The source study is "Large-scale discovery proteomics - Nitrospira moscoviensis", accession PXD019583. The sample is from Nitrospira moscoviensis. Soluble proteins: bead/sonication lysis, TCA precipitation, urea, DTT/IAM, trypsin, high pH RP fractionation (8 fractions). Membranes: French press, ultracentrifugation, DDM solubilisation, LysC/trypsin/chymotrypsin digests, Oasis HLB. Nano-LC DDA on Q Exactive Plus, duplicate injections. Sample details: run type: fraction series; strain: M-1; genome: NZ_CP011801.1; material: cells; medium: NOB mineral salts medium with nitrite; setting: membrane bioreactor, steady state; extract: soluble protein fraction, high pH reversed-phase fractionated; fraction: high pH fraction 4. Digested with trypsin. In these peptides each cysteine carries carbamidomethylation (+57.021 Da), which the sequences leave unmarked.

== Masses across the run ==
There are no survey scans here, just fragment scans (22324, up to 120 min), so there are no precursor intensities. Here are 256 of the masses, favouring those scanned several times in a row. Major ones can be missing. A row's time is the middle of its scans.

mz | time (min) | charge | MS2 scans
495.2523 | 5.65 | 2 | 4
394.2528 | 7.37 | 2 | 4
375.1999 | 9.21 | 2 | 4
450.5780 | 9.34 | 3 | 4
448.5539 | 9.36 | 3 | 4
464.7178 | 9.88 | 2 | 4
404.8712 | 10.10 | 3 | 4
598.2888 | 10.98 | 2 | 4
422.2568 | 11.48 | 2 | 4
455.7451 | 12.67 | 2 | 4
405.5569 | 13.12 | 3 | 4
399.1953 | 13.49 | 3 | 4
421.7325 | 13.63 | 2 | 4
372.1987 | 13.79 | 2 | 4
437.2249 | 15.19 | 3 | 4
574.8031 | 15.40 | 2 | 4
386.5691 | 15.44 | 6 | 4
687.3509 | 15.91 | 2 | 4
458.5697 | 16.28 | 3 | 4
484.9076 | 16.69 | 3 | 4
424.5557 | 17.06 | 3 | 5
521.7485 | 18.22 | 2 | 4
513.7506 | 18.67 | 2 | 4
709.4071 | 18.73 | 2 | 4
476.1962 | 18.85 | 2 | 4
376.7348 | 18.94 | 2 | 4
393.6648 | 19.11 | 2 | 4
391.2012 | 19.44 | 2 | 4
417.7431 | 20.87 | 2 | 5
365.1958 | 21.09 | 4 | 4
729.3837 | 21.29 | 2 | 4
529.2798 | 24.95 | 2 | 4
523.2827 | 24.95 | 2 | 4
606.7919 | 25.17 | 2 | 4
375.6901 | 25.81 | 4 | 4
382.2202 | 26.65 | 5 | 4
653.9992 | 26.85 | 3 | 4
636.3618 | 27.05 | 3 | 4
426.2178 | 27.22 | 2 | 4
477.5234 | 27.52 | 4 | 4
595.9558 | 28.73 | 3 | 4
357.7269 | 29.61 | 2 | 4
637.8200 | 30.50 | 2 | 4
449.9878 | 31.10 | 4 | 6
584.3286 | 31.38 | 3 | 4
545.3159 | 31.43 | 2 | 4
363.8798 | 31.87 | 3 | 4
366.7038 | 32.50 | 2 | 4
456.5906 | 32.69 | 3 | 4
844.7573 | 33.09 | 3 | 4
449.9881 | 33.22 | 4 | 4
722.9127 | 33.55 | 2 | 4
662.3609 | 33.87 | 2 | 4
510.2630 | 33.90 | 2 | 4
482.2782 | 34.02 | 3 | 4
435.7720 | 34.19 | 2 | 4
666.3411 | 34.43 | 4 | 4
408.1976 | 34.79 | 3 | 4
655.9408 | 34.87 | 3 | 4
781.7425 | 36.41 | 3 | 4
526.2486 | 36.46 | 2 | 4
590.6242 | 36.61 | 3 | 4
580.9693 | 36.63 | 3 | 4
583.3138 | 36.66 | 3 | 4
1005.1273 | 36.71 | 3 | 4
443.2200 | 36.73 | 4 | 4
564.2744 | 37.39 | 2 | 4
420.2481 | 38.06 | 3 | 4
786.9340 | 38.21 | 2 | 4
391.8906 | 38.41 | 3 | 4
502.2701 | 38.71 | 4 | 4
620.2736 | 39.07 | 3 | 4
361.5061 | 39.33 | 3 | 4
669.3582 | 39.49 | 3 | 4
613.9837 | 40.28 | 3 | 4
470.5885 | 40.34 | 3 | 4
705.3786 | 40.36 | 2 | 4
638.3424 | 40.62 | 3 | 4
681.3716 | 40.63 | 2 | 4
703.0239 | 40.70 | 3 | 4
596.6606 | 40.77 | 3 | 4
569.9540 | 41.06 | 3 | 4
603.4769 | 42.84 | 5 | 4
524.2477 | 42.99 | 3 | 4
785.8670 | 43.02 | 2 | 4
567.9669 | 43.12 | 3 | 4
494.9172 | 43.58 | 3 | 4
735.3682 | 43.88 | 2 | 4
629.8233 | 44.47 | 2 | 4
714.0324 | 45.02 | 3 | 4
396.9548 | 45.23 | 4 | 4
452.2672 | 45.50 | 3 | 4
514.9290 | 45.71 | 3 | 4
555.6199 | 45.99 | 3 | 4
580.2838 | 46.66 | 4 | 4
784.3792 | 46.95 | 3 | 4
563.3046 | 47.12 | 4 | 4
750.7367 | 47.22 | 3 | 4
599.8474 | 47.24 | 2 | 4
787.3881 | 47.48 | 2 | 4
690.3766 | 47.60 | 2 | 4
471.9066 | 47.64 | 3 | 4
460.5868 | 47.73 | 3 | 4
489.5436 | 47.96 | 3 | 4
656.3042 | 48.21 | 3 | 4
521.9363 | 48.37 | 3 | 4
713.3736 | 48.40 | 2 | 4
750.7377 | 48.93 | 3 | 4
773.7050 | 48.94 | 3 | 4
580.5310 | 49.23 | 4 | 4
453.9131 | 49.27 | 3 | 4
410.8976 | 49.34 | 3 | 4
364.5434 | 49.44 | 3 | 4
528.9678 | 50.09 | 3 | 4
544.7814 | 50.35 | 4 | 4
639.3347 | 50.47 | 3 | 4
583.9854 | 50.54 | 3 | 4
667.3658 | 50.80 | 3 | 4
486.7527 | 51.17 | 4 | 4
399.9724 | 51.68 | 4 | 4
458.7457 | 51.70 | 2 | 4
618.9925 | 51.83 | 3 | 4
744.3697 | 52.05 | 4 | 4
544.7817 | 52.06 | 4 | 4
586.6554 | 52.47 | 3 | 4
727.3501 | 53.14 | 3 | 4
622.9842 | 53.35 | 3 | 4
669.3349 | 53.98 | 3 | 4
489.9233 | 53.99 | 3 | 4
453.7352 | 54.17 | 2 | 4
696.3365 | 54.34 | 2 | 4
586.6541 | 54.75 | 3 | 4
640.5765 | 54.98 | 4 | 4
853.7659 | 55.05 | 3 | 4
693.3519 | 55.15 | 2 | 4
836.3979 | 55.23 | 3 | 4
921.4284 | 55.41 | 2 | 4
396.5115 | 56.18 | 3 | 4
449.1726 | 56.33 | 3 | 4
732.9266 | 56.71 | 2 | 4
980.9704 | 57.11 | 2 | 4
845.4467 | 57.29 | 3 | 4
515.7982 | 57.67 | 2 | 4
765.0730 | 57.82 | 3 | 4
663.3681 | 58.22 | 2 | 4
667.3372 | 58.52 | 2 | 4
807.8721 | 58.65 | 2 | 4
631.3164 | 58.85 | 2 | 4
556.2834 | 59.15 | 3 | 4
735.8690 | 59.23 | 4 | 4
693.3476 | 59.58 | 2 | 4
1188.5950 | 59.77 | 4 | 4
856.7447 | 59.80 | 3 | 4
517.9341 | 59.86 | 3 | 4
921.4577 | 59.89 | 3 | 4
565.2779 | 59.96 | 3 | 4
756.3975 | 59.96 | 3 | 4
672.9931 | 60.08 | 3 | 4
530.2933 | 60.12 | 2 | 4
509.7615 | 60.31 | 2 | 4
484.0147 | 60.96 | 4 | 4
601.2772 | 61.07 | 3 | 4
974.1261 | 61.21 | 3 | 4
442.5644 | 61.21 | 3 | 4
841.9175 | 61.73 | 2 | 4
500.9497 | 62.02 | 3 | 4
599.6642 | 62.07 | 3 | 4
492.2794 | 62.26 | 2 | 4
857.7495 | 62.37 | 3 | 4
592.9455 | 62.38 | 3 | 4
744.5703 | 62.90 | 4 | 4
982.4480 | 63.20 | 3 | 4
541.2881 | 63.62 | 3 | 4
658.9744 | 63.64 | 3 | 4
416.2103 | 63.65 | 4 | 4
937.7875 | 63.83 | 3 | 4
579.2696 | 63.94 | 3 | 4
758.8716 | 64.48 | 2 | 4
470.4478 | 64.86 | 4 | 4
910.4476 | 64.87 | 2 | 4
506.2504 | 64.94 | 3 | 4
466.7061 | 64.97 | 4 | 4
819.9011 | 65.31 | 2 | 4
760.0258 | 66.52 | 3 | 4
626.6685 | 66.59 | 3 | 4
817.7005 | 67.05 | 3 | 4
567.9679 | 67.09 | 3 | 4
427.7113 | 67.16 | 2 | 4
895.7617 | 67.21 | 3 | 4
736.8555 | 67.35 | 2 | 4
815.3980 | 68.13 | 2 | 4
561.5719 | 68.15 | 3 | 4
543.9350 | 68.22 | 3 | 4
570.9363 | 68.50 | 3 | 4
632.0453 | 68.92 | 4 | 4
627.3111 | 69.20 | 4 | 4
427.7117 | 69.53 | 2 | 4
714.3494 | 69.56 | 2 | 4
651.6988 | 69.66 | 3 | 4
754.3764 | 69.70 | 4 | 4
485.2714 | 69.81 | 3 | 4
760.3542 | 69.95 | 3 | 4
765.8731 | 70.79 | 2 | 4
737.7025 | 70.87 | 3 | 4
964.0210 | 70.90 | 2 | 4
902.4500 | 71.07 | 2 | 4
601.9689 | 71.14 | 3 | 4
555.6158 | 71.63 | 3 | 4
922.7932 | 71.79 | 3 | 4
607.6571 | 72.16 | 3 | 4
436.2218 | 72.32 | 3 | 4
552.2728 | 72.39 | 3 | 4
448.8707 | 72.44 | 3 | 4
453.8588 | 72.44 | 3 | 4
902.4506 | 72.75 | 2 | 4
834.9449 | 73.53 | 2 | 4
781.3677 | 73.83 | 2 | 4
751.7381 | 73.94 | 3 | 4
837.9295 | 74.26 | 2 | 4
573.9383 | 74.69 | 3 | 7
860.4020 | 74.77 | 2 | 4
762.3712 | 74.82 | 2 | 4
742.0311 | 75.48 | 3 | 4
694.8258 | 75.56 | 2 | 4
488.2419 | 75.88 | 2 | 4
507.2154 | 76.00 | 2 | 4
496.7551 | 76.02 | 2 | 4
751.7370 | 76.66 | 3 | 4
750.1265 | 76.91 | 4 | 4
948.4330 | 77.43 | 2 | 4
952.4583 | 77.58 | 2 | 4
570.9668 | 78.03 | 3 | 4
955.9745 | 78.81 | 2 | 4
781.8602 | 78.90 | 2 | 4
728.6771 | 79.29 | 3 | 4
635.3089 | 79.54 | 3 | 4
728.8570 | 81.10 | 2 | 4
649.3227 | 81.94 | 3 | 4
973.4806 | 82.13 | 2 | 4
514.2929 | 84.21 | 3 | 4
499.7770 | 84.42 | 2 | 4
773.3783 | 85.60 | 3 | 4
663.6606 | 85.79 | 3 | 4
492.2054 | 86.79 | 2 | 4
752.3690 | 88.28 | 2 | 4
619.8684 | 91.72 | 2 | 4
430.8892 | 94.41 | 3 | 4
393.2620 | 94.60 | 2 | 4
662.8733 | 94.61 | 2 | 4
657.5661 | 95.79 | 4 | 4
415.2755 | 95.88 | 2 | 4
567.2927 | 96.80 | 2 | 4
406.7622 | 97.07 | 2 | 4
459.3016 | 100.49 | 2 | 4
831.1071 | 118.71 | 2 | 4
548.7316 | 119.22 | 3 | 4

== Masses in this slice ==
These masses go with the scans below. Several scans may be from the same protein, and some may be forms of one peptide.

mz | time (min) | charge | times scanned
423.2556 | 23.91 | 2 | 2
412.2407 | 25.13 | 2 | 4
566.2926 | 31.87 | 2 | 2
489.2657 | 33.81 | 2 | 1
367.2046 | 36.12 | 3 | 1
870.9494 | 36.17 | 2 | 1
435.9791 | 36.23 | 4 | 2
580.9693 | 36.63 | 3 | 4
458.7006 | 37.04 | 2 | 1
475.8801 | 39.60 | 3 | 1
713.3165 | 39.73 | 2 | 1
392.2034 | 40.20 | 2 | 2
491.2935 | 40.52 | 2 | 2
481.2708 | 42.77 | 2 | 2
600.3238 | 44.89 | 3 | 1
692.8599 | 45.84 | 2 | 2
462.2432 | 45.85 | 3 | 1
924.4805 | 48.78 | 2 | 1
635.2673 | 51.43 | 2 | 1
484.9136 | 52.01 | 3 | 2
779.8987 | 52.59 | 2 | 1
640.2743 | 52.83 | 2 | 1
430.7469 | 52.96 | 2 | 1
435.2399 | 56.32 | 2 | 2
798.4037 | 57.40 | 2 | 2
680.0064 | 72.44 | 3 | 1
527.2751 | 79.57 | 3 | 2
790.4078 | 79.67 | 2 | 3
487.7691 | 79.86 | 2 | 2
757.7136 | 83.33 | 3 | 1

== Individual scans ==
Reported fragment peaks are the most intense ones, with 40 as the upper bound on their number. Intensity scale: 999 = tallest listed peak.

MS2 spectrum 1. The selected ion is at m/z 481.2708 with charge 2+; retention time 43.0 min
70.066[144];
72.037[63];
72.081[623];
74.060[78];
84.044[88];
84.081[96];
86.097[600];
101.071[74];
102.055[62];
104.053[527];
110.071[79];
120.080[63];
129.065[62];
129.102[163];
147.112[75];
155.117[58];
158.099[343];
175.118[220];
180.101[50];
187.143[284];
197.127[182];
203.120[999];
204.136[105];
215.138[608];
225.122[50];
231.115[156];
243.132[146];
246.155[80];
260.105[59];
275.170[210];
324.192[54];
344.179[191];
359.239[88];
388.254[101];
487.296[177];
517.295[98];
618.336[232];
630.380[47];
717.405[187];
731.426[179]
Best hit: MVTIEIAGK 99%
Labelled peaks: 203.120 is a(2), 72.081 is imm. V, 215.138 is internal TI, 86.097 is imm. L/I, 104.053 is imm. M, 187.143 is internal TI-CO, 275.170 is y(3), 344.179 is internal TIE, 197.127 is internal TI-H2O, 731.426 is y(7), 129.102 is y(1)-H2O, 231.115 is b(2), 243.132 is internal IE, 204.136 is y(2), 388.254 is y(4), 517.295 is y(5), 84.081 is imm. K-NH3, 84.044 is imm. E-H2O, 74.060 is imm. T, 147.112 is y(1), 101.071 is internal AG-CO, 102.055 is imm. E, 129.065 is internal AG, 225.122 is internal IE-H2O, 630.380 is y(6)

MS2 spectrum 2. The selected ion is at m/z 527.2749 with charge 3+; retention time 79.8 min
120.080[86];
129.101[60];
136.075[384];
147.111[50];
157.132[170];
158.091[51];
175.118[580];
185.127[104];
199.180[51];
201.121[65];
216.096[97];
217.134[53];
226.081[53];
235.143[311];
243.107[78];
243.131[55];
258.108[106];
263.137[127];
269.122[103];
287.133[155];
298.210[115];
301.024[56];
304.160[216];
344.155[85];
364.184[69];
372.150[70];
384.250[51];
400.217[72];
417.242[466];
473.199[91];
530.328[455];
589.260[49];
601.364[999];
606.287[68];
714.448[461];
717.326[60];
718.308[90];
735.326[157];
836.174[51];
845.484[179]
Best hit: YVTNQEMIALIER 99%
Labelled peaks: 601.364 is y(5), 175.118 is y(1), 417.242 is y(3), 714.448 is y(6), 530.328 is y(4), 136.075 is imm. Y, 235.143 is a(2), 304.160 is y(2), 845.484 is y(7), 157.132 is internal IA-CO, 735.326 is b(6), 287.133 is y(2)-NH3, 263.137 is b(2), 298.210 is internal IAL, 258.108 is internal QE, 185.127 is internal IA, 216.096 is internal TN, 473.199 is internal TNQE, 718.308 is b(6)-NH3, 344.155 is internal TNQ, 243.107 is internal NQ, 400.217 is y(3)-NH3, 372.150 is internal NQE, 364.184 is b(3), 606.287 is b(5), 201.121 is internal VT, 243.131 is internal IE, 158.091 is y(1)-NH3, 589.260 is b(5)-NH3

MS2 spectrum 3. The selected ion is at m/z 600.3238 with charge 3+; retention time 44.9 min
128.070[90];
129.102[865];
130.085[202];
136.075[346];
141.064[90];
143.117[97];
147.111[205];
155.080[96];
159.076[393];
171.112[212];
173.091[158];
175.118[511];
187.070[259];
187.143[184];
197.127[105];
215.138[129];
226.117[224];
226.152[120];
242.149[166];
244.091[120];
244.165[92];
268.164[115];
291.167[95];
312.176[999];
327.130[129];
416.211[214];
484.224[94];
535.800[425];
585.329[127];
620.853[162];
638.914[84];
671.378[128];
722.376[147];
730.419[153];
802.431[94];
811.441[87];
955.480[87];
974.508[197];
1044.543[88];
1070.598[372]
Best hit: DAGTLTAVPQRPTLSGSK 90%
Labelled peaks: 129.102 is y(1)-H2O, 535.800 is y(10)²⁺, 159.076 is a(2), 1070.598 is y(10), 187.070 is b(2), 147.111 is y(1), 130.085 is y(1)-NH3, 620.853 is y(12)²⁺, 327.130 is b(4)-H2O, 671.378 is y(13)²⁺, 585.329 is y(11)²⁺, 244.091 is b(3), 268.164 is internal AVP, 291.167 is y(3)

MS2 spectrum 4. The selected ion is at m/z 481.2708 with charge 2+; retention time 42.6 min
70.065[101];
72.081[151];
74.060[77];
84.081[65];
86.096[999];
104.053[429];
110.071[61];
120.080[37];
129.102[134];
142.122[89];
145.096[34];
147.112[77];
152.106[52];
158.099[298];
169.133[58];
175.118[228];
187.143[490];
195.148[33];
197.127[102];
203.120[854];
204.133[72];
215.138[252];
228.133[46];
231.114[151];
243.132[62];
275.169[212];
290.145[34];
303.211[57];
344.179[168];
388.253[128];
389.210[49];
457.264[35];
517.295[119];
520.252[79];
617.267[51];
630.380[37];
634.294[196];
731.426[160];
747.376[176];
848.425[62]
Same precursor as scan 1 and at about the same time. The peaks in common include scan 1's b(2), y(1), y(2), y(3), y(4), y(5), y(6) and y(7).
Best hit: MVTIEIAGK 99%
Labelled peaks: 86.096 is imm. L/I, 203.120 is a(2), 104.053 is imm. M, 275.169 is y(3), 344.179 is internal TIE, 731.426 is y(7), 231.114 is b(2), 72.081 is imm. V, 129.102 is y(1)-H2O, 388.253 is y(4), 517.295 is y(5), 147.112 is y(1), 74.060 is imm. T, 204.133 is y(2), 84.081 is imm. K-NH3, 243.132 is internal IE, 630.380 is y(6), 457.264 is internal TIEI
Further peaks fit a co-eluting peptide: LTINMVDR (2+, m/z 481.26): 175.118 is y(1), 215.138 is b(2), 290.145 is y(2), 389.210 is y(3), 520.252 is y(4), 634.294 is y(5), 747.376 is y(6), 848.425 is y(7)

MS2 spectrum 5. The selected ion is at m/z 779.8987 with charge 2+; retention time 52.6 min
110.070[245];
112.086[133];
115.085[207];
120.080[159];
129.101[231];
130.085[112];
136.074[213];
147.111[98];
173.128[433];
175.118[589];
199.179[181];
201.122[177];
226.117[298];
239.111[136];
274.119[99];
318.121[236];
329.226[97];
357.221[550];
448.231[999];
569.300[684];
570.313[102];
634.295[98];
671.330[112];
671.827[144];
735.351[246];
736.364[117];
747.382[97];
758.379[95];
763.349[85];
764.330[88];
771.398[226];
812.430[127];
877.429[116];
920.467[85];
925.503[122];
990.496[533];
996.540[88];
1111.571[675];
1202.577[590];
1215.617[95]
Best hit: SIRPDATAIADLCR 99%
Labelled peaks: 448.231 is y(3), 569.300 is b(5), 1111.571 is b(11), 1202.577 is y(11), 175.118 is y(1), 357.221 is b(3), 990.496 is y(9), 173.128 is a(2), 318.121 is y(2)-NH3, 201.122 is b(2), 671.827 is y(12)-NH3²⁺ iso1, 112.086 is imm. R-NH3, 925.503 is b(9), 671.330 is y(12)-NH3²⁺, 274.119 is internal LC, 634.295 is y(5), 329.226 is a(3), 747.382 is y(6), 996.540 is b(10)

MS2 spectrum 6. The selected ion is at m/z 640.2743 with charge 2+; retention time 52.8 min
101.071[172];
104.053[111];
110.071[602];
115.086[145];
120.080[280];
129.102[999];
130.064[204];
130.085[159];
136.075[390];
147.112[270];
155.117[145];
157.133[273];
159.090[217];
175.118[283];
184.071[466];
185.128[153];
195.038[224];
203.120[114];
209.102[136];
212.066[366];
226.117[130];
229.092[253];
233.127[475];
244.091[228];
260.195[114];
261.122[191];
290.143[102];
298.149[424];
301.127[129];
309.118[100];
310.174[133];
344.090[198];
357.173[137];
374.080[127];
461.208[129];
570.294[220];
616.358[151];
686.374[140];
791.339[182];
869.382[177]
Best hit: NNPYSGWYHAA 80%
Labelled peaks: 110.071 is imm. H, 298.149 is y(3), 136.075 is imm. Y, 212.066 is b(2)-NH3, 229.092 is b(2), 159.090 is imm. W, 791.339 is y(7), 461.208 is y(4), 309.118 is b(3)-NH3

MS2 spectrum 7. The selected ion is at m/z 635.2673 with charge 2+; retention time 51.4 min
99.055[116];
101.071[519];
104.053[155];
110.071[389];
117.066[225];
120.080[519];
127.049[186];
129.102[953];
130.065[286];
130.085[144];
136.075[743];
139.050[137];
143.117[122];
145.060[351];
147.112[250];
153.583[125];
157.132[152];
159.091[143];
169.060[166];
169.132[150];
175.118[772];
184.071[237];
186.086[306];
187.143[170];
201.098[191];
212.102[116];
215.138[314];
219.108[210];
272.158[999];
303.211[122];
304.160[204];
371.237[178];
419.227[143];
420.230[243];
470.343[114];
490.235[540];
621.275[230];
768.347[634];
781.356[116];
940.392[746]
Best hit: GSGQGDFMWER 99%
Labelled peaks: 175.118 is y(1), 940.392 is y(7), 768.347 is y(5), 490.235 is y(3), 120.080 is imm. F, 101.071 is imm. Q, 145.060 is b(2), 184.071 is b(3)-H2O, 621.275 is y(4), 117.066 is a(2), 304.160 is y(2), 127.049 is b(2)-H2O, 104.053 is imm. M, 159.091 is imm. W

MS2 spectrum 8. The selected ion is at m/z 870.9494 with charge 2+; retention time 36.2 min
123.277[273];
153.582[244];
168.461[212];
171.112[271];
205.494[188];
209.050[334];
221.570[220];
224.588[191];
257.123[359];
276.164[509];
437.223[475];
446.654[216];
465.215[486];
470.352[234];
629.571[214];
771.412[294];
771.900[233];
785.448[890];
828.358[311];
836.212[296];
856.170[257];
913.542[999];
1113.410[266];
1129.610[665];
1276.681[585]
Best hit: AQGAHFTDKPLGLETR 90%
Labelled peaks: 913.542 is y(8), 785.448 is y(7), 1129.610 is y(10), 1276.681 is y(11), 276.164 is y(2), 465.215 is b(5), 437.223 is a(5), 257.123 is b(3), 828.358 is b(8), 771.412 is y(14)²⁺, 171.112 is internal LG

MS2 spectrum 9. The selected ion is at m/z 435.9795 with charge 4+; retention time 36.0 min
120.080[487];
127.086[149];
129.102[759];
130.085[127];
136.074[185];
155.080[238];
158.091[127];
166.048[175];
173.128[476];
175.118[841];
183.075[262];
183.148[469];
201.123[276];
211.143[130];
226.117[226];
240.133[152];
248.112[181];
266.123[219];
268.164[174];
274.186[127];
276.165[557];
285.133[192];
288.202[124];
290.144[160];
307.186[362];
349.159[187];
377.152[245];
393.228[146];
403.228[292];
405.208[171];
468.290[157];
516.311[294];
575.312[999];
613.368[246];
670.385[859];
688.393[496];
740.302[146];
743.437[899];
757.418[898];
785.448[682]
Best hit: AQGAHFTDKPLGLETR 90%
Labelled peaks: 575.312 is y(5), 670.385 is y(6)-H2O, 175.118 is y(1), 785.448 is y(7), 276.165 is y(2), 688.393 is y(6), 120.080 is imm. F, 183.148 is internal PL-CO, 183.075 is b(2)-NH3, 266.123 is internal GAH, 285.133 is internal HF, 268.164 is internal PLG, 405.208 is y(3), 393.228 is y(7)²⁺, 211.143 is internal PL, 158.091 is y(1)-NH3
Further peaks fit a co-eluting peptide: LSGPLLDR (2+, m/z 435.75): 201.123 is b(2), 290.144 is y(2), 403.228 is y(3), 516.311 is y(4), 613.368 is y(5), 757.418 is y(7)

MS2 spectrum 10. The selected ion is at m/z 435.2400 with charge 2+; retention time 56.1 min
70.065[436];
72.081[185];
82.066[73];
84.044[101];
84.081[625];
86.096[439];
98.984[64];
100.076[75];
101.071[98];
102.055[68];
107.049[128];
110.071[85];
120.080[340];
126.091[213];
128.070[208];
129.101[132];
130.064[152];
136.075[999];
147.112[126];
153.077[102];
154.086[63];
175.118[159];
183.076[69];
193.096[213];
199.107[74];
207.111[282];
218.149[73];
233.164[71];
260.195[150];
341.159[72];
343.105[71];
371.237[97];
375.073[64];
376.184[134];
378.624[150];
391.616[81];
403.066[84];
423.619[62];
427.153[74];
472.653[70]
Best hit: AYFIDLK 85%
Labelled peaks: 136.075 is imm. Y, 84.081 is imm. K-NH3, 86.096 is imm. L/I, 120.080 is imm. F, 207.111 is a(2), 260.195 is y(2), 376.184 is internal FID, 129.101 is y(1)-H2O, 147.112 is y(1)

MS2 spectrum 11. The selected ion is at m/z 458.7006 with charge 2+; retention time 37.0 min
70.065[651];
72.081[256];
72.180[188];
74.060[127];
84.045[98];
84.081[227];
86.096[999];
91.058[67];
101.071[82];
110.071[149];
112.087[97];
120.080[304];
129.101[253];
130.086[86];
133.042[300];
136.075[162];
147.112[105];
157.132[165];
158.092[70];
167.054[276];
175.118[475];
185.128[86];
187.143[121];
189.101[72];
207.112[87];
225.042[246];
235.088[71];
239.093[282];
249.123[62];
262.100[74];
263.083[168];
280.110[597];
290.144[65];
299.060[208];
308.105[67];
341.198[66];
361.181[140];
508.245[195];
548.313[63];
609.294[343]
Best hit: CFTFADR 99%
Labelled peaks: 280.110 is a(2), 175.118 is y(1), 609.294 is y(5), 120.080 is imm. F, 133.042 is a(1), 508.245 is y(4), 361.181 is y(3), 74.060 is imm. T, 112.087 is imm. R-NH3, 158.092 is y(1)-NH3, 308.105 is b(2), 290.144 is y(2)

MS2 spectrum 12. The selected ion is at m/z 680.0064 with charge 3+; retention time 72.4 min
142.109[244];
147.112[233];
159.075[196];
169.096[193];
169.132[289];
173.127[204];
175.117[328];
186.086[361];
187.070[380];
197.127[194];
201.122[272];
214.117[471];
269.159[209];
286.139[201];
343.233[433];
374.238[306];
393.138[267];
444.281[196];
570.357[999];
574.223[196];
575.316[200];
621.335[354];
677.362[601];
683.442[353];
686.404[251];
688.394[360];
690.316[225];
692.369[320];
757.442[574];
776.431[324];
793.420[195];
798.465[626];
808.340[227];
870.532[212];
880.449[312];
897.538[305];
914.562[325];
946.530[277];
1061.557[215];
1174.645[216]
Best hit: GSFKGESDFGEVDLPVGGLK 90%
Labelled peaks: 570.357 is y(6), 798.465 is y(8), 214.117 is internal VGG, 683.442 is y(7), 374.238 is y(4), 897.538 is y(9), 147.112 is y(1), 808.340 is b(8), 286.139 is internal GEV

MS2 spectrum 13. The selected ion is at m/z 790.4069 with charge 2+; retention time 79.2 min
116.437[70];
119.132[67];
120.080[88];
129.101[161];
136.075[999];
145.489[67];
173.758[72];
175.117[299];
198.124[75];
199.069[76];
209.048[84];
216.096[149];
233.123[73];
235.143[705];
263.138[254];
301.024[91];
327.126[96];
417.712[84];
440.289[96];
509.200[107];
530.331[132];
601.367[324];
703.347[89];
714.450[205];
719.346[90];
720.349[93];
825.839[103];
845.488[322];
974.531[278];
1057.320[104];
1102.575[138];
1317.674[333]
The same neutral mass as scan 2, in a different charge state. Recurring here: scan 2's b(2), y(1), y(4), y(5), y(6) and y(7).
Best hit: YVTNQEMIALIER 99%
Labelled peaks: 136.075 is imm. Y, 235.143 is a(2), 1317.674 is y(11), 601.367 is y(5), 845.488 is y(7), 175.117 is y(1), 974.531 is y(8), 263.138 is b(2), 714.450 is y(6), 216.096 is internal TN, 1102.575 is y(9), 530.331 is y(4)

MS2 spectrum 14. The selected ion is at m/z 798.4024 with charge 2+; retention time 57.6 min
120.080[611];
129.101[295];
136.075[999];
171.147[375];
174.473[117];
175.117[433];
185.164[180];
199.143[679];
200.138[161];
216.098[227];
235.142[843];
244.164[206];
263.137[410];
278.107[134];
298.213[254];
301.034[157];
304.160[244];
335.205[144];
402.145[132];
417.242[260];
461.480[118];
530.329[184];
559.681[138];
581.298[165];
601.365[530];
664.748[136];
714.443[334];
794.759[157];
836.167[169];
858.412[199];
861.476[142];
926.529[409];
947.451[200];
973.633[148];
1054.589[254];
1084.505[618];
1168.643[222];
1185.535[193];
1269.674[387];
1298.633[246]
Compared with scan 2, the neutral mass is about 15.99 Da heavier. Shared peaks include that scan's b(2), y(1), y(2), y(3), y(4), y(5) and y(6). Moved by the same mass: that scan's y(7) to 861.476.
Best hit: YVTNQEM(ox)IALIER 99%
Labelled peaks: 136.075 is imm. Y, 235.142 is a(2), 601.365 is y(5), 175.117 is y(1), 263.137 is b(2), 926.529 is y(8)-CH4SO, 1269.674 is y(11)-CH4SO, 714.443 is y(6), 417.242 is y(3), 298.213 is internal IAL, 304.160 is y(2), 530.329 is y(4), 861.476 is y(7)

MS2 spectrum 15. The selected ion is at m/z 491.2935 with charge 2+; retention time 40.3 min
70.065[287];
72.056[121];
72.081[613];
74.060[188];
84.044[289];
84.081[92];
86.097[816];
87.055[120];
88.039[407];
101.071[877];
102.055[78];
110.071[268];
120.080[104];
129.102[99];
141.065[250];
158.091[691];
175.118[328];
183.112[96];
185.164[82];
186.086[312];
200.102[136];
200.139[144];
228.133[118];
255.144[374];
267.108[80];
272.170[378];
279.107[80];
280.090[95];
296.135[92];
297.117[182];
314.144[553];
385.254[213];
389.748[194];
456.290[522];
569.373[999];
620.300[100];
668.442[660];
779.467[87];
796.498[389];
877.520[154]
Best hit: NAQVLALPR 99%
Labelled peaks: 569.373 is y(5), 101.071 is imm. Q, 86.097 is imm. L/I, 158.091 is a(2), 668.442 is y(6), 72.081 is imm. V, 314.144 is b(3), 456.290 is y(4), 796.498 is y(7), 272.170 is y(2), 255.144 is y(2)-NH3, 175.118 is y(1), 186.086 is b(2), 84.044 is imm. Q-NH3, 70.065 is imm. P, 385.254 is y(3), 297.117 is b(3)-NH3, 200.139 is internal QV-CO, 200.102 is internal AQ, 87.055 is a(1), 228.133 is internal QV, 296.135 is b(3)-H2O, 779.467 is y(7)-NH3

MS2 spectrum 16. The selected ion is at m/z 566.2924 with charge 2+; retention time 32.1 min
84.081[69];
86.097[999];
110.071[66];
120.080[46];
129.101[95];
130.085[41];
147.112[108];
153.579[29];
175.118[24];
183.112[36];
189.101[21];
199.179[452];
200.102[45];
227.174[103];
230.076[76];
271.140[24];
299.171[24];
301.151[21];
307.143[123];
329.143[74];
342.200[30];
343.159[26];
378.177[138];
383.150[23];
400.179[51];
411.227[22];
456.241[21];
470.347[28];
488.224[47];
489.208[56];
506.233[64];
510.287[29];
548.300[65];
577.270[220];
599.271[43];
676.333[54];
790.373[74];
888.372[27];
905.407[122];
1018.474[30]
Best hit: LLDNVAQACK 99%
Labelled peaks: 86.097 is imm. L/I, 199.179 is a(2), 577.270 is y(5), 378.177 is y(3), 307.143 is y(2), 905.407 is y(8), 147.112 is y(1), 227.174 is b(2), 129.101 is y(1)-H2O, 230.076 is internal DN, 329.143 is internal DNV, 790.373 is y(7), 84.081 is imm. K-NH3, 506.233 is y(4), 489.208 is y(4)-NH3, 676.333 is y(6), 400.179 is internal DNVA, 488.224 is y(4)-H2O, 200.102 is internal AQ, 130.085 is y(1)-NH3, 342.200 is b(3), 888.372 is y(8)-NH3, 343.159 is internal LDN, 271.140 is internal AQA, 299.171 is internal VAQ, 456.241 is b(4)

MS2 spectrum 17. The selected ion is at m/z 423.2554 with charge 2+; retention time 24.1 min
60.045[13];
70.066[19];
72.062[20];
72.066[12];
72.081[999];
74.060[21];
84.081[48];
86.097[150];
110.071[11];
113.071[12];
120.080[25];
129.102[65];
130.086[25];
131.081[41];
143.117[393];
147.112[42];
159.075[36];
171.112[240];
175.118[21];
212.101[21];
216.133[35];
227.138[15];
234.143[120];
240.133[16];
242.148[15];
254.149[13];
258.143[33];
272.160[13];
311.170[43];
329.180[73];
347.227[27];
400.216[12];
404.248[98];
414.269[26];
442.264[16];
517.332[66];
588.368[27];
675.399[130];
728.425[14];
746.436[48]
Best hit: VASALGLSK 99%
Labelled peaks: 72.081 is imm. V, 143.117 is a(2), 171.112 is b(2), 86.097 is imm. L/I, 675.399 is y(7), 234.143 is y(2), 404.248 is y(4), 329.180 is b(4), 517.332 is y(5), 129.102 is y(1)-H2O, 746.436 is y(8), 84.081 is imm. K-NH3, 311.170 is b(4)-H2O, 147.112 is y(1), 131.081 is internal AS-CO, 159.075 is internal AS, 216.133 is y(2)-H2O, 258.143 is b(3), 347.227 is y(3), 588.368 is y(6), 414.269 is a(5), 130.086 is y(1)-NH3, 442.264 is b(5), 240.133 is b(3)-H2O, 242.148 is internal ALG, 728.425 is y(8)-H2O, 254.149 is internal SAL-H2O, 272.160 is internal SAL, 60.045 is imm. S

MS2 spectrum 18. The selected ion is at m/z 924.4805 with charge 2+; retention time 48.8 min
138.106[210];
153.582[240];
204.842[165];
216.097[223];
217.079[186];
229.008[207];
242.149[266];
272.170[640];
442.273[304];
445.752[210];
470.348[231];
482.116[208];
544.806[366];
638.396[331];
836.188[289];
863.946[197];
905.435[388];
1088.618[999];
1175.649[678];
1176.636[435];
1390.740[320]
Best hit: TDIQSQSPPQQPVGIPR 90%
Labelled peaks: 1088.618 is y(10), 1175.649 is y(11), 272.170 is y(2), 544.806 is y(10)²⁺, 638.396 is y(6), 1390.740 is y(13), 442.273 is y(4), 242.149 is internal IQ, 216.097 is internal QS, 217.079 is b(2)

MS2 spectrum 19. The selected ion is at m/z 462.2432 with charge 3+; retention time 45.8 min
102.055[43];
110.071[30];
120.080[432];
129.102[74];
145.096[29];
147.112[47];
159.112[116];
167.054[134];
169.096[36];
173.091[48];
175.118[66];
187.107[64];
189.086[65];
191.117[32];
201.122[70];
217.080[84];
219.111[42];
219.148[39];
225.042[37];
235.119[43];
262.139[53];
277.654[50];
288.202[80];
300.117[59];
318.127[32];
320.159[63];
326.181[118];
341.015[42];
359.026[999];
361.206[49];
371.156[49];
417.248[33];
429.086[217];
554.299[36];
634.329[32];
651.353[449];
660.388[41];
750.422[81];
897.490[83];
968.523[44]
Best hit: VSETAFVPHELR 99%
Labelled peaks: 651.353 is y(5), 120.080 is imm. F, 326.181 is y(5)²⁺, 159.112 is a(2), 217.080 is internal SE, 897.490 is y(7), 750.422 is y(6), 288.202 is y(2), 175.118 is y(1), 189.086 is internal SE-CO, 187.107 is b(2), 320.159 is internal TAF, 300.117 is internal SET-H2O, 277.654 is y(4)²⁺, 173.091 is internal TA, 968.523 is y(8), 235.119 is internal PH, 102.055 is imm. E, 219.111 is internal AF, 554.299 is y(4), 169.096 is b(2)-H2O, 417.248 is y(3), 191.117 is internal AF-CO, 318.127 is internal SET, 634.329 is y(5)-NH3, 110.071 is imm. H, 145.096 is internal TA-CO

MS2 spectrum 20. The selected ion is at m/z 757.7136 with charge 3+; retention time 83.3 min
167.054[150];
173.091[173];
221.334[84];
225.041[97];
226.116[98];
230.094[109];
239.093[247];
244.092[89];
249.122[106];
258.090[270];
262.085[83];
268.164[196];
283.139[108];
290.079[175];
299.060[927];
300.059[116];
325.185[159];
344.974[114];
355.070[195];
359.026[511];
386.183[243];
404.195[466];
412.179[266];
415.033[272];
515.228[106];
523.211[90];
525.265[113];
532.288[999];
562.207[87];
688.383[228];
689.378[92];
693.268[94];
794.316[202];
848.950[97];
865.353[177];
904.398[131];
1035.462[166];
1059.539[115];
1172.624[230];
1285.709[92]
Best hit: ATICEPANEILEEIGVPCKK 90%
Labelled peaks: 532.288 is y(4), 412.179 is internal EPAN, 386.183 is internal PCK, 1172.624 is y(10), 688.383 is y(6), 268.164 is b(3)-H2O, 173.091 is b(2), 1059.539 is y(9), 525.265 is internal PANEI, 283.139 is internal PAN, 848.950 is y(15)²⁺, 1285.709 is y(11)

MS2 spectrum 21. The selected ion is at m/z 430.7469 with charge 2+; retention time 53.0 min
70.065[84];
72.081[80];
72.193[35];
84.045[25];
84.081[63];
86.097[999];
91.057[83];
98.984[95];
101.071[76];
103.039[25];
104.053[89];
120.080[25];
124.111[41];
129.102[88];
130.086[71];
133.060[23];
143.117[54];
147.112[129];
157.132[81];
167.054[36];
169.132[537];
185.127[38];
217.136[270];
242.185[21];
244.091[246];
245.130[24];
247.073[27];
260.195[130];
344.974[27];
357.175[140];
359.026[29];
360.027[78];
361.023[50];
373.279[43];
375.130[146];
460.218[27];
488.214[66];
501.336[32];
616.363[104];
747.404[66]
Best hit: LMDQIIK 99%
Labelled peaks: 86.097 is imm. L/I, 217.136 is a(2), 244.091 is internal DQ, 375.130 is internal MDQ, 357.175 is internal DQI, 260.195 is y(2), 147.112 is y(1), 616.363 is y(5), 104.053 is imm. M, 129.102 is y(1)-H2O, 101.071 is imm. Q, 130.086 is y(1)-NH3, 488.214 is b(4), 747.404 is y(6), 84.081 is imm. K-NH3, 373.279 is y(3), 501.336 is y(4), 460.218 is a(4), 247.073 is internal MD, 84.045 is imm. Q-NH3, 245.130 is b(2), 242.185 is y(2)-H2O

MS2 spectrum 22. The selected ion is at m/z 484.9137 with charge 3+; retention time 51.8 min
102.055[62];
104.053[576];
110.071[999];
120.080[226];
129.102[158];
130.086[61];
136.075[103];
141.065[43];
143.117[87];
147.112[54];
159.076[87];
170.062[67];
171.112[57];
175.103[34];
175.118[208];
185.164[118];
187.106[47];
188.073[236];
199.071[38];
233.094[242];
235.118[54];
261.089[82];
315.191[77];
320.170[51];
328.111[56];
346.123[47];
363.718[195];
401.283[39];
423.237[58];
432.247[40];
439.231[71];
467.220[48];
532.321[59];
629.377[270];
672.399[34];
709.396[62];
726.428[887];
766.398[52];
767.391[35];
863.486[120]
Best hit: MEESIHPPMIIR 99%
Labelled peaks: 110.071 is imm. H, 726.428 is y(6), 104.053 is imm. M, 629.377 is y(5), 233.094 is a(2), 175.118 is y(1), 363.718 is y(6)²⁺, 863.486 is y(7), 261.089 is b(2), 315.191 is y(5)²⁺, 439.231 is internal PPMI, 102.055 is imm. E, 709.396 is y(6)-NH3, 532.321 is y(4), 328.111 is internal EES-H2O, 235.118 is internal HP, 467.220 is internal ESIH, 346.123 is internal EES, 432.247 is y(7)²⁺, 401.283 is y(3)

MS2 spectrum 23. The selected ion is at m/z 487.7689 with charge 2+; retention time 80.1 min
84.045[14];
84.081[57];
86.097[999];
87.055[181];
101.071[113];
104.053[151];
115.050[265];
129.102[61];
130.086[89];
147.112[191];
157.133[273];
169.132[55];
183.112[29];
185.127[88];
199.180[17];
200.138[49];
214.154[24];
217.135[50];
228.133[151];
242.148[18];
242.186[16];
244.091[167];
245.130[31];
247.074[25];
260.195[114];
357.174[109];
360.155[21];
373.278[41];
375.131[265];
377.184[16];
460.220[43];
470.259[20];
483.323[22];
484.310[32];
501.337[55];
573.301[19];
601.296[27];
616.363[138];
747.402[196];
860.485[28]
Compared with scan 21, this peptide measures about 114.04 Da heavier. The peaks in common include scan 21's y(1), y(2), y(3), y(4), y(5) and y(6).
Best hit: (carb)-ALMDQIIK 85%
Labelled peaks: 86.097 is imm. L/I, 115.050 is b(1), 375.131 is internal MDQ, 747.402 is y(6), 147.112 is y(1), 87.055 is a(1), 244.091 is internal DQ, 228.133 is b(2), 104.053 is imm. M, 616.363 is y(5), 260.195 is y(2), 101.071 is imm. Q, 357.174 is internal DQI, 130.086 is y(1)-NH3, 129.102 is y(1)-H2O, 84.081 is imm. K-NH3, 501.337 is y(4), 217.135 is internal LM-CO, 200.138 is a(2), 373.278 is y(3), 484.310 is y(4)-NH3, 245.130 is internal LM, 860.485 is y(7), 247.074 is internal MD, 214.154 is internal QI-CO, 483.323 is y(4)-H2O, 360.155 is internal LMD, 470.259 is internal DQII, 242.148 is internal QI, 242.186 is y(2)-H2O, 84.045 is imm. Q-NH3

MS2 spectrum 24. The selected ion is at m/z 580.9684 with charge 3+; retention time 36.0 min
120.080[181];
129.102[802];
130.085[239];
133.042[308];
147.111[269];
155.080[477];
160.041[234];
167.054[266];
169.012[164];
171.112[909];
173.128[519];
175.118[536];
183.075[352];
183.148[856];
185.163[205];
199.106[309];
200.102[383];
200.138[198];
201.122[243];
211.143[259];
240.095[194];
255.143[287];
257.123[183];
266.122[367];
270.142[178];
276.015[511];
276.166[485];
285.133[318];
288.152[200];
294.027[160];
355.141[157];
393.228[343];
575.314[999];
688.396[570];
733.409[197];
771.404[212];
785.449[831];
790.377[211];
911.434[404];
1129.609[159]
The same neutral mass as scan 8, in a different charge state and at about the same time. Shared peaks include that scan's b(3), y(2), y(7), y(10) and y(14)²⁺.
Best hit: AQGAHFTDKPLGLETR 99%
Labelled peaks: 575.314 is y(5), 785.449 is y(7), 688.396 is y(6), 175.118 is y(1), 276.166 is y(2), 200.102 is b(2), 266.122 is internal GAH, 183.075 is b(2)-NH3, 393.228 is y(7)²⁺, 771.404 is y(14)²⁺, 240.095 is b(3)-NH3, 257.123 is b(3), 120.080 is imm. F, 1129.609 is y(10)

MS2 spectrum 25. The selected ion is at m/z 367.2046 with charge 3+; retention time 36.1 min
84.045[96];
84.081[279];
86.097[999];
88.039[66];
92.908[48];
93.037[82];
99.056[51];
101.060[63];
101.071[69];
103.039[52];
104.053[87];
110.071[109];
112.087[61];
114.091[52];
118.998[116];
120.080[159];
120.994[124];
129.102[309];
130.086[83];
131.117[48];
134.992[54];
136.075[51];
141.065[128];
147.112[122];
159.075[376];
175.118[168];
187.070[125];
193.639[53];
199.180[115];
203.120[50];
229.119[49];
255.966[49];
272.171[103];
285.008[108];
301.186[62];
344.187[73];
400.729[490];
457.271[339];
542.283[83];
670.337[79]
Best hit: DALLQMRPR 99%
Labelled peaks: 86.097 is imm. L/I, 400.729 is y(6)²⁺, 159.075 is a(2), 457.271 is y(7)²⁺, 175.118 is y(1), 187.070 is b(2), 272.171 is y(2), 84.045 is imm. Q-NH3, 104.053 is imm. M, 542.283 is y(4)-NH3, 670.337 is y(5)-NH3, 344.187 is y(5)²⁺, 101.071 is imm. Q, 88.039 is a(1), 112.087 is imm. R-NH3

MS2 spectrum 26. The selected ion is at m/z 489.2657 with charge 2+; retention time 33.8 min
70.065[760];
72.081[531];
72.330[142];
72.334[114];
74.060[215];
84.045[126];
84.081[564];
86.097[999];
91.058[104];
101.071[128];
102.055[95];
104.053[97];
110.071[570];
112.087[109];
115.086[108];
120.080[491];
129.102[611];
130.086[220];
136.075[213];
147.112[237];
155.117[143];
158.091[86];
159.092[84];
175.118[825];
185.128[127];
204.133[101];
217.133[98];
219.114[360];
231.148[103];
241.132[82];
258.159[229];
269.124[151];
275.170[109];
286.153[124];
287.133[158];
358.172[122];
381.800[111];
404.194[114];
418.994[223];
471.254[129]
Relative to scan 1, this peptide measures about 15.99 Da heavier. Recurring here: that scan's y(1), y(2) and y(3).
Best hit: M(ox)VTIEIAGK 90%
Labelled peaks: 86.097 is imm. L/I, 129.102 is y(1)-H2O, 84.081 is imm. K-NH3, 72.081 is imm. V, 219.114 is a(2), 147.112 is y(1), 130.086 is y(1)-NH3, 74.060 is imm. T, 84.045 is imm. E-H2O, 275.170 is y(3), 204.133 is y(2), 104.053 is imm. M, 102.055 is imm. E

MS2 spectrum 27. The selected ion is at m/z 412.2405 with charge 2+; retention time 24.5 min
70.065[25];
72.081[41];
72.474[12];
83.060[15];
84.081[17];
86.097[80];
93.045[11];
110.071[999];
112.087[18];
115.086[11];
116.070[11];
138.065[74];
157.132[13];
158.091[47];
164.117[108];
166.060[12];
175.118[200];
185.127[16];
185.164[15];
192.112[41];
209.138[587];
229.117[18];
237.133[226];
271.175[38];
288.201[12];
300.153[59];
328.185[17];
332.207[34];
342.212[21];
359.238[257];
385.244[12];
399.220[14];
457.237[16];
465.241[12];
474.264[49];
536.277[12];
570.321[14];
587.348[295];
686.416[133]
Best hit: HVLDALR 99%
Labelled peaks: 110.071 is imm. H, 209.138 is a(2), 587.348 is y(5), 359.238 is y(3), 237.133 is b(2), 175.118 is y(1), 686.416 is y(6), 86.097 is imm. L/I, 300.153 is internal LDA, 474.264 is y(4), 158.091 is y(1)-NH3, 72.081 is imm. V, 271.175 is y(2)-NH3, 332.207 is b(3)-H2O, 342.212 is y(3)-NH3, 229.117 is internal LD, 112.087 is imm. R-NH3, 328.185 is internal VLD, 457.237 is y(4)-NH3, 185.127 is internal AL, 570.321 is y(5)-NH3, 399.220 is internal VLDA, 157.132 is internal AL-CO, 288.201 is y(2), 536.277 is b(5), 465.241 is b(4)

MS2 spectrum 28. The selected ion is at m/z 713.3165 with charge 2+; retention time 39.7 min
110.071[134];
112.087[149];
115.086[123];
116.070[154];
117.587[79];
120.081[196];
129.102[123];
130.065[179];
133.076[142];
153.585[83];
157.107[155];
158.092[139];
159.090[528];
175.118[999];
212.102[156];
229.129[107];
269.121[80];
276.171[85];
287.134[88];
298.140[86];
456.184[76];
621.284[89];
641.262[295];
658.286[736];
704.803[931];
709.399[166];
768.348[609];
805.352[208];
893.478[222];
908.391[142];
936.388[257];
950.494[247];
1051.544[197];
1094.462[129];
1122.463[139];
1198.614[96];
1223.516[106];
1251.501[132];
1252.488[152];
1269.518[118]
Compared with scan 7, the neutral mass is about 156.10 Da heavier. Recurring here: scan 7's y(1), y(4) and y(5).
Best hit: RGSGQGDFMWER 99%
Labelled peaks: 175.118 is y(1), 704.803 is prec-NH3²⁺, 658.286 is b(7), 768.348 is y(5), 159.090 is imm. W, 641.262 is b(7)-NH3, 936.388 is b(9), 805.352 is b(8), 120.081 is imm. F, 157.107 is y(1)-H2O, 1252.488 is y(11)-NH3, 112.087 is imm. R-NH3, 908.391 is a(9), 1122.463 is b(10), 158.092 is y(1)-NH3, 1251.501 is b(11), 1269.518 is y(11), 1223.516 is a(11), 621.284 is y(4), 287.134 is y(2)-NH3

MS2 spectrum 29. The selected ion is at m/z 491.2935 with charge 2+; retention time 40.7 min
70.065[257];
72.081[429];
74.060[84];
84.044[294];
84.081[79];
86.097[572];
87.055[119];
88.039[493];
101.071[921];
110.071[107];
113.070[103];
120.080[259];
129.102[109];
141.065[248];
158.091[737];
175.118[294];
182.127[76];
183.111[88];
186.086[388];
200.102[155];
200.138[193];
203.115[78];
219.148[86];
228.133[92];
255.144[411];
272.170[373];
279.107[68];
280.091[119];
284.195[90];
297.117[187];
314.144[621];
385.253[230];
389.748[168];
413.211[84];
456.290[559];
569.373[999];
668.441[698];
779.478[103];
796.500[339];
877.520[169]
Same precursor as scan 15 and at about the same time. Shared peaks include scan 15's b(3), y(1), y(2), y(3), y(4), y(5), y(6) and y(7).
Best hit: NAQVLALPR 99%
Labelled peaks: 569.373 is y(5), 101.071 is imm. Q, 158.091 is a(2), 668.441 is y(6), 314.144 is b(3), 86.097 is imm. L/I, 456.290 is y(4), 72.081 is imm. V, 255.144 is y(2)-NH3, 186.086 is b(2), 272.170 is y(2), 796.500 is y(7), 84.044 is imm. Q-NH3, 175.118 is y(1), 70.065 is imm. P, 385.253 is y(3), 200.138 is internal QV-CO, 297.117 is b(3)-NH3, 200.102 is internal AQ, 87.055 is a(1), 779.478 is y(7)-NH3, 228.133 is internal QV, 284.195 is internal VLA, 413.211 is b(4)

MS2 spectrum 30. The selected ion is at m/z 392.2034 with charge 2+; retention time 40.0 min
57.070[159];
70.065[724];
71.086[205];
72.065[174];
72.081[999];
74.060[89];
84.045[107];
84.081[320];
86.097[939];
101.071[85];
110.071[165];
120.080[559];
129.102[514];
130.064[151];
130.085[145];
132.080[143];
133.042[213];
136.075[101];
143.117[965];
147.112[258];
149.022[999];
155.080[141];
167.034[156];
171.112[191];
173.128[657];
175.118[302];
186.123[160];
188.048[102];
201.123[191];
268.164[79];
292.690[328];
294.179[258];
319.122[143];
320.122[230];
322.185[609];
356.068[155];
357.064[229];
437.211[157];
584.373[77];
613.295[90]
Best hit: AVFGDFK 85%
Labelled peaks: 72.081 is imm. V, 143.117 is a(2), 120.080 is imm. F, 129.102 is y(1)-H2O, 84.081 is imm. K-NH3, 294.179 is y(2), 147.112 is y(1), 320.122 is internal FGD, 171.112 is b(2), 130.085 is y(1)-NH3, 613.295 is y(5)

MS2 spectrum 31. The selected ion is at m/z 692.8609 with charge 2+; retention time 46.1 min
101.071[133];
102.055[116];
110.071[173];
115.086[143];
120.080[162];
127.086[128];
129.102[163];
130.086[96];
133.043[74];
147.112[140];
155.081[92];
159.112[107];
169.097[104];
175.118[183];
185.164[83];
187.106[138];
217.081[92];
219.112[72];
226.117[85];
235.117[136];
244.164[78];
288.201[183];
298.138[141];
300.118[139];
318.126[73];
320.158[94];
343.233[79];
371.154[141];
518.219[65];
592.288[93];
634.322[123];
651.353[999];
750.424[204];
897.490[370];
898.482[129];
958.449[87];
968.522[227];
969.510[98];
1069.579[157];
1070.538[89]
The same neutral mass as scan 19, in a different charge state and at about the same time. The peaks in common include that scan's b(2), y(1), y(2), y(5), y(6), y(7) and y(8).
Best hit: VSETAFVPHELR 99%
Labelled peaks: 651.353 is y(5), 897.490 is y(7), 968.522 is y(8), 750.424 is y(6), 288.201 is y(2), 175.118 is y(1), 110.071 is imm. H, 120.080 is imm. F, 1069.579 is y(9), 298.138 is b(3)-H2O, 300.118 is internal SET-H2O, 187.106 is b(2), 235.117 is internal PH, 634.322 is y(5)-NH3, 102.055 is imm. E, 159.112 is a(2), 169.097 is b(2)-H2O, 320.158 is internal TAF, 217.081 is internal SE, 318.126 is internal SET, 219.112 is internal AF

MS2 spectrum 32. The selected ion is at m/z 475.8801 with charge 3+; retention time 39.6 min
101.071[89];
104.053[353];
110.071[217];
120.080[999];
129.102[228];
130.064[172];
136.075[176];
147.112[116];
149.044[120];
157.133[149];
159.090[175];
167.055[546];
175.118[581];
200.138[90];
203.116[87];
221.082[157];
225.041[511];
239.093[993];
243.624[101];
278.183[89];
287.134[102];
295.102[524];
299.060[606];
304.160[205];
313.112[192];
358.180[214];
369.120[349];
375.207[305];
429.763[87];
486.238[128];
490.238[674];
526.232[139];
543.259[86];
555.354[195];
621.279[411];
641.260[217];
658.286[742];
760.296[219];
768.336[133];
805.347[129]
The same neutral mass as scan 28, at another charge and at about the same time. The peaks in common include scan 28's b(7), b(8), y(1), y(4) and y(5).
Best hit: RGSGQGDFMWER 99%
Labelled peaks: 120.080 is imm. F, 658.286 is b(7), 490.238 is y(3), 175.118 is y(1), 621.279 is y(4), 104.053 is imm. M, 641.260 is b(7)-NH3, 358.180 is b(4), 304.160 is y(2), 159.090 is imm. W, 526.232 is b(6)-NH3, 768.336 is y(5), 805.347 is b(8), 486.238 is b(5), 287.134 is y(2)-NH3, 243.624 is b(5)²⁺, 101.071 is imm. Q, 543.259 is b(6)

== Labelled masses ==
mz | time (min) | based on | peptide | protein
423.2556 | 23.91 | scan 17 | VASALGLSK | yddE
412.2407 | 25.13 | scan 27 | HVLDALR | Putative Tn7-like transposition protein C (A0A0K2G6J0)
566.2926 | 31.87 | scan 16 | LLDNVAQACK | ileS
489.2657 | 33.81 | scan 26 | M(ox)VTIEIAGK | Ferredoxin (A0A0K2G870)
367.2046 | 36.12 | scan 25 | DALLQMRPR | Oxygen sensor histidine kinase NreB (A0A0K2GDD9)
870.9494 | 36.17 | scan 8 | AQGAHFTDKPLGLETR | Ferredoxin (A0A0K2G870)
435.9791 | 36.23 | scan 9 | AQGAHFTDKPLGLETR | Ferredoxin (A0A0K2G870)
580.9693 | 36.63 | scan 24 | AQGAHFTDKPLGLETR | Ferredoxin (A0A0K2G870)
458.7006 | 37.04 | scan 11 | CFTFADR | hisZ
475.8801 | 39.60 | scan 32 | RGSGQGDFMWER | Putative Tn7-like transposition protein C (A0A0K2G6J0)
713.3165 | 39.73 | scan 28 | RGSGQGDFMWER | Putative Tn7-like transposition protein C (A0A0K2G6J0)
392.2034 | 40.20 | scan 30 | AVFGDFK | Ferredoxin (A0A0K2G870)
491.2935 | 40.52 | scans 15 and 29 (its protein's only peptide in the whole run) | NAQVLALPR | cobI (rests on one peptide)
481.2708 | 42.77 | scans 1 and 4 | MVTIEIAGK | Ferredoxin (A0A0K2G870)
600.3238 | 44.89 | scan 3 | DAGTLTAVPQRPTLSGSK | Oxygen sensor histidine kinase NreB (A0A0K2GDD9)
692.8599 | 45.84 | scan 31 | VSETAFVPHELR | Uncharacterized protein (A0A0K2G8Q7)
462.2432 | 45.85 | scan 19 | VSETAFVPHELR | Uncharacterized protein (A0A0K2G8Q7)
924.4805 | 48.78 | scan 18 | TDIQSQSPPQQPVGIPR | Oxygen sensor histidine kinase NreB (A0A0K2GDD9)
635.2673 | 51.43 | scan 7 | GSGQGDFMWER | Putative Tn7-like transposition protein C (A0A0K2G6J0)
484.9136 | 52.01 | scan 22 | MEESIHPPMIIR | Putative Tn7-like transposition protein C (A0A0K2G6J0)
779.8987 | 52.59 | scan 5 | SIRPDATAIADLCR | yddE
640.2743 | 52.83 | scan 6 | NNPYSGWYHAA (uncertain) | Uncharacterized protein (A0A0K2GIT2), if the peptide is right
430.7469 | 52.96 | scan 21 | LMDQIIK | Uncharacterized protein (A0A0K2GIT2)
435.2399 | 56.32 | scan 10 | AYFIDLK | Sulfatase-modifying factor enzyme-like domain-containing protein (A0A0K2GGS3)
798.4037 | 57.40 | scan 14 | YVTNQEM(ox)IALIER | Putative Ferredoxin-NADP(+) reductase (A0A0K2GCC5)
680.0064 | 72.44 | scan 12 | GSFKGESDFGEVDLPVGGLK | Uncharacterized protein (A0A0K2G8Q7)
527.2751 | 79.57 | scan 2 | YVTNQEMIALIER | Putative Ferredoxin-NADP(+) reductase (A0A0K2GCC5)
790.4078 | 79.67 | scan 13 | YVTNQEMIALIER | Putative Ferredoxin-NADP(+) reductase (A0A0K2GCC5)
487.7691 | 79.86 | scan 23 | (carb)-ALMDQIIK | Uncharacterized protein (A0A0K2GIT2)
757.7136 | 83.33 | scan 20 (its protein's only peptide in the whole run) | ATICEPANEILEEIGVPCKK | thi4 (rests on one peptide)

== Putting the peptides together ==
- Scans 1, 4, 8, 9, 24, 26 and 30: 3 peptides of Ferredoxin (NITMOv2_0694, A0A0K2G870). These scans cover residues 20-28, 149-155 and 190-205 of its 237 residues.
- Scans 3, 18 and 25: 3 peptides of Oxygen sensor histidine kinase NreB (NITMOv2_2552, A0A0K2GDD9). These scans cover residues 2-18, 167-175 and 507-524 of its 665 residues.
- Scans 5 and 17: 2 peptides of Putative isomerase (yddE, A0A0K2GC12). These scans cover residues 149-157 and 189-202 of its 309 residues.
- Scans 7, 22, 27, 28 and 32: 4 peptides of Putative Tn7-like transposition protein C (NITMOv2_0118, A0A0K2G6J0). These scans cover residues 1-12, 300-311 and 394-400 of its 530 residues.
- Scans 12, 19 and 31: 2 peptides of Uncharacterized protein (NITMOv2_0909, A0A0K2G8Q7). These scans cover residues 62-73 and 125-144 of its 149 residues.
- Scans 21 and 23: 2 peptides of Uncharacterized protein (NITMOv2_4476, A0A0K2GIT2). These scans cover residues 138-145 of its 169 residues. Scan 6 may belong here too.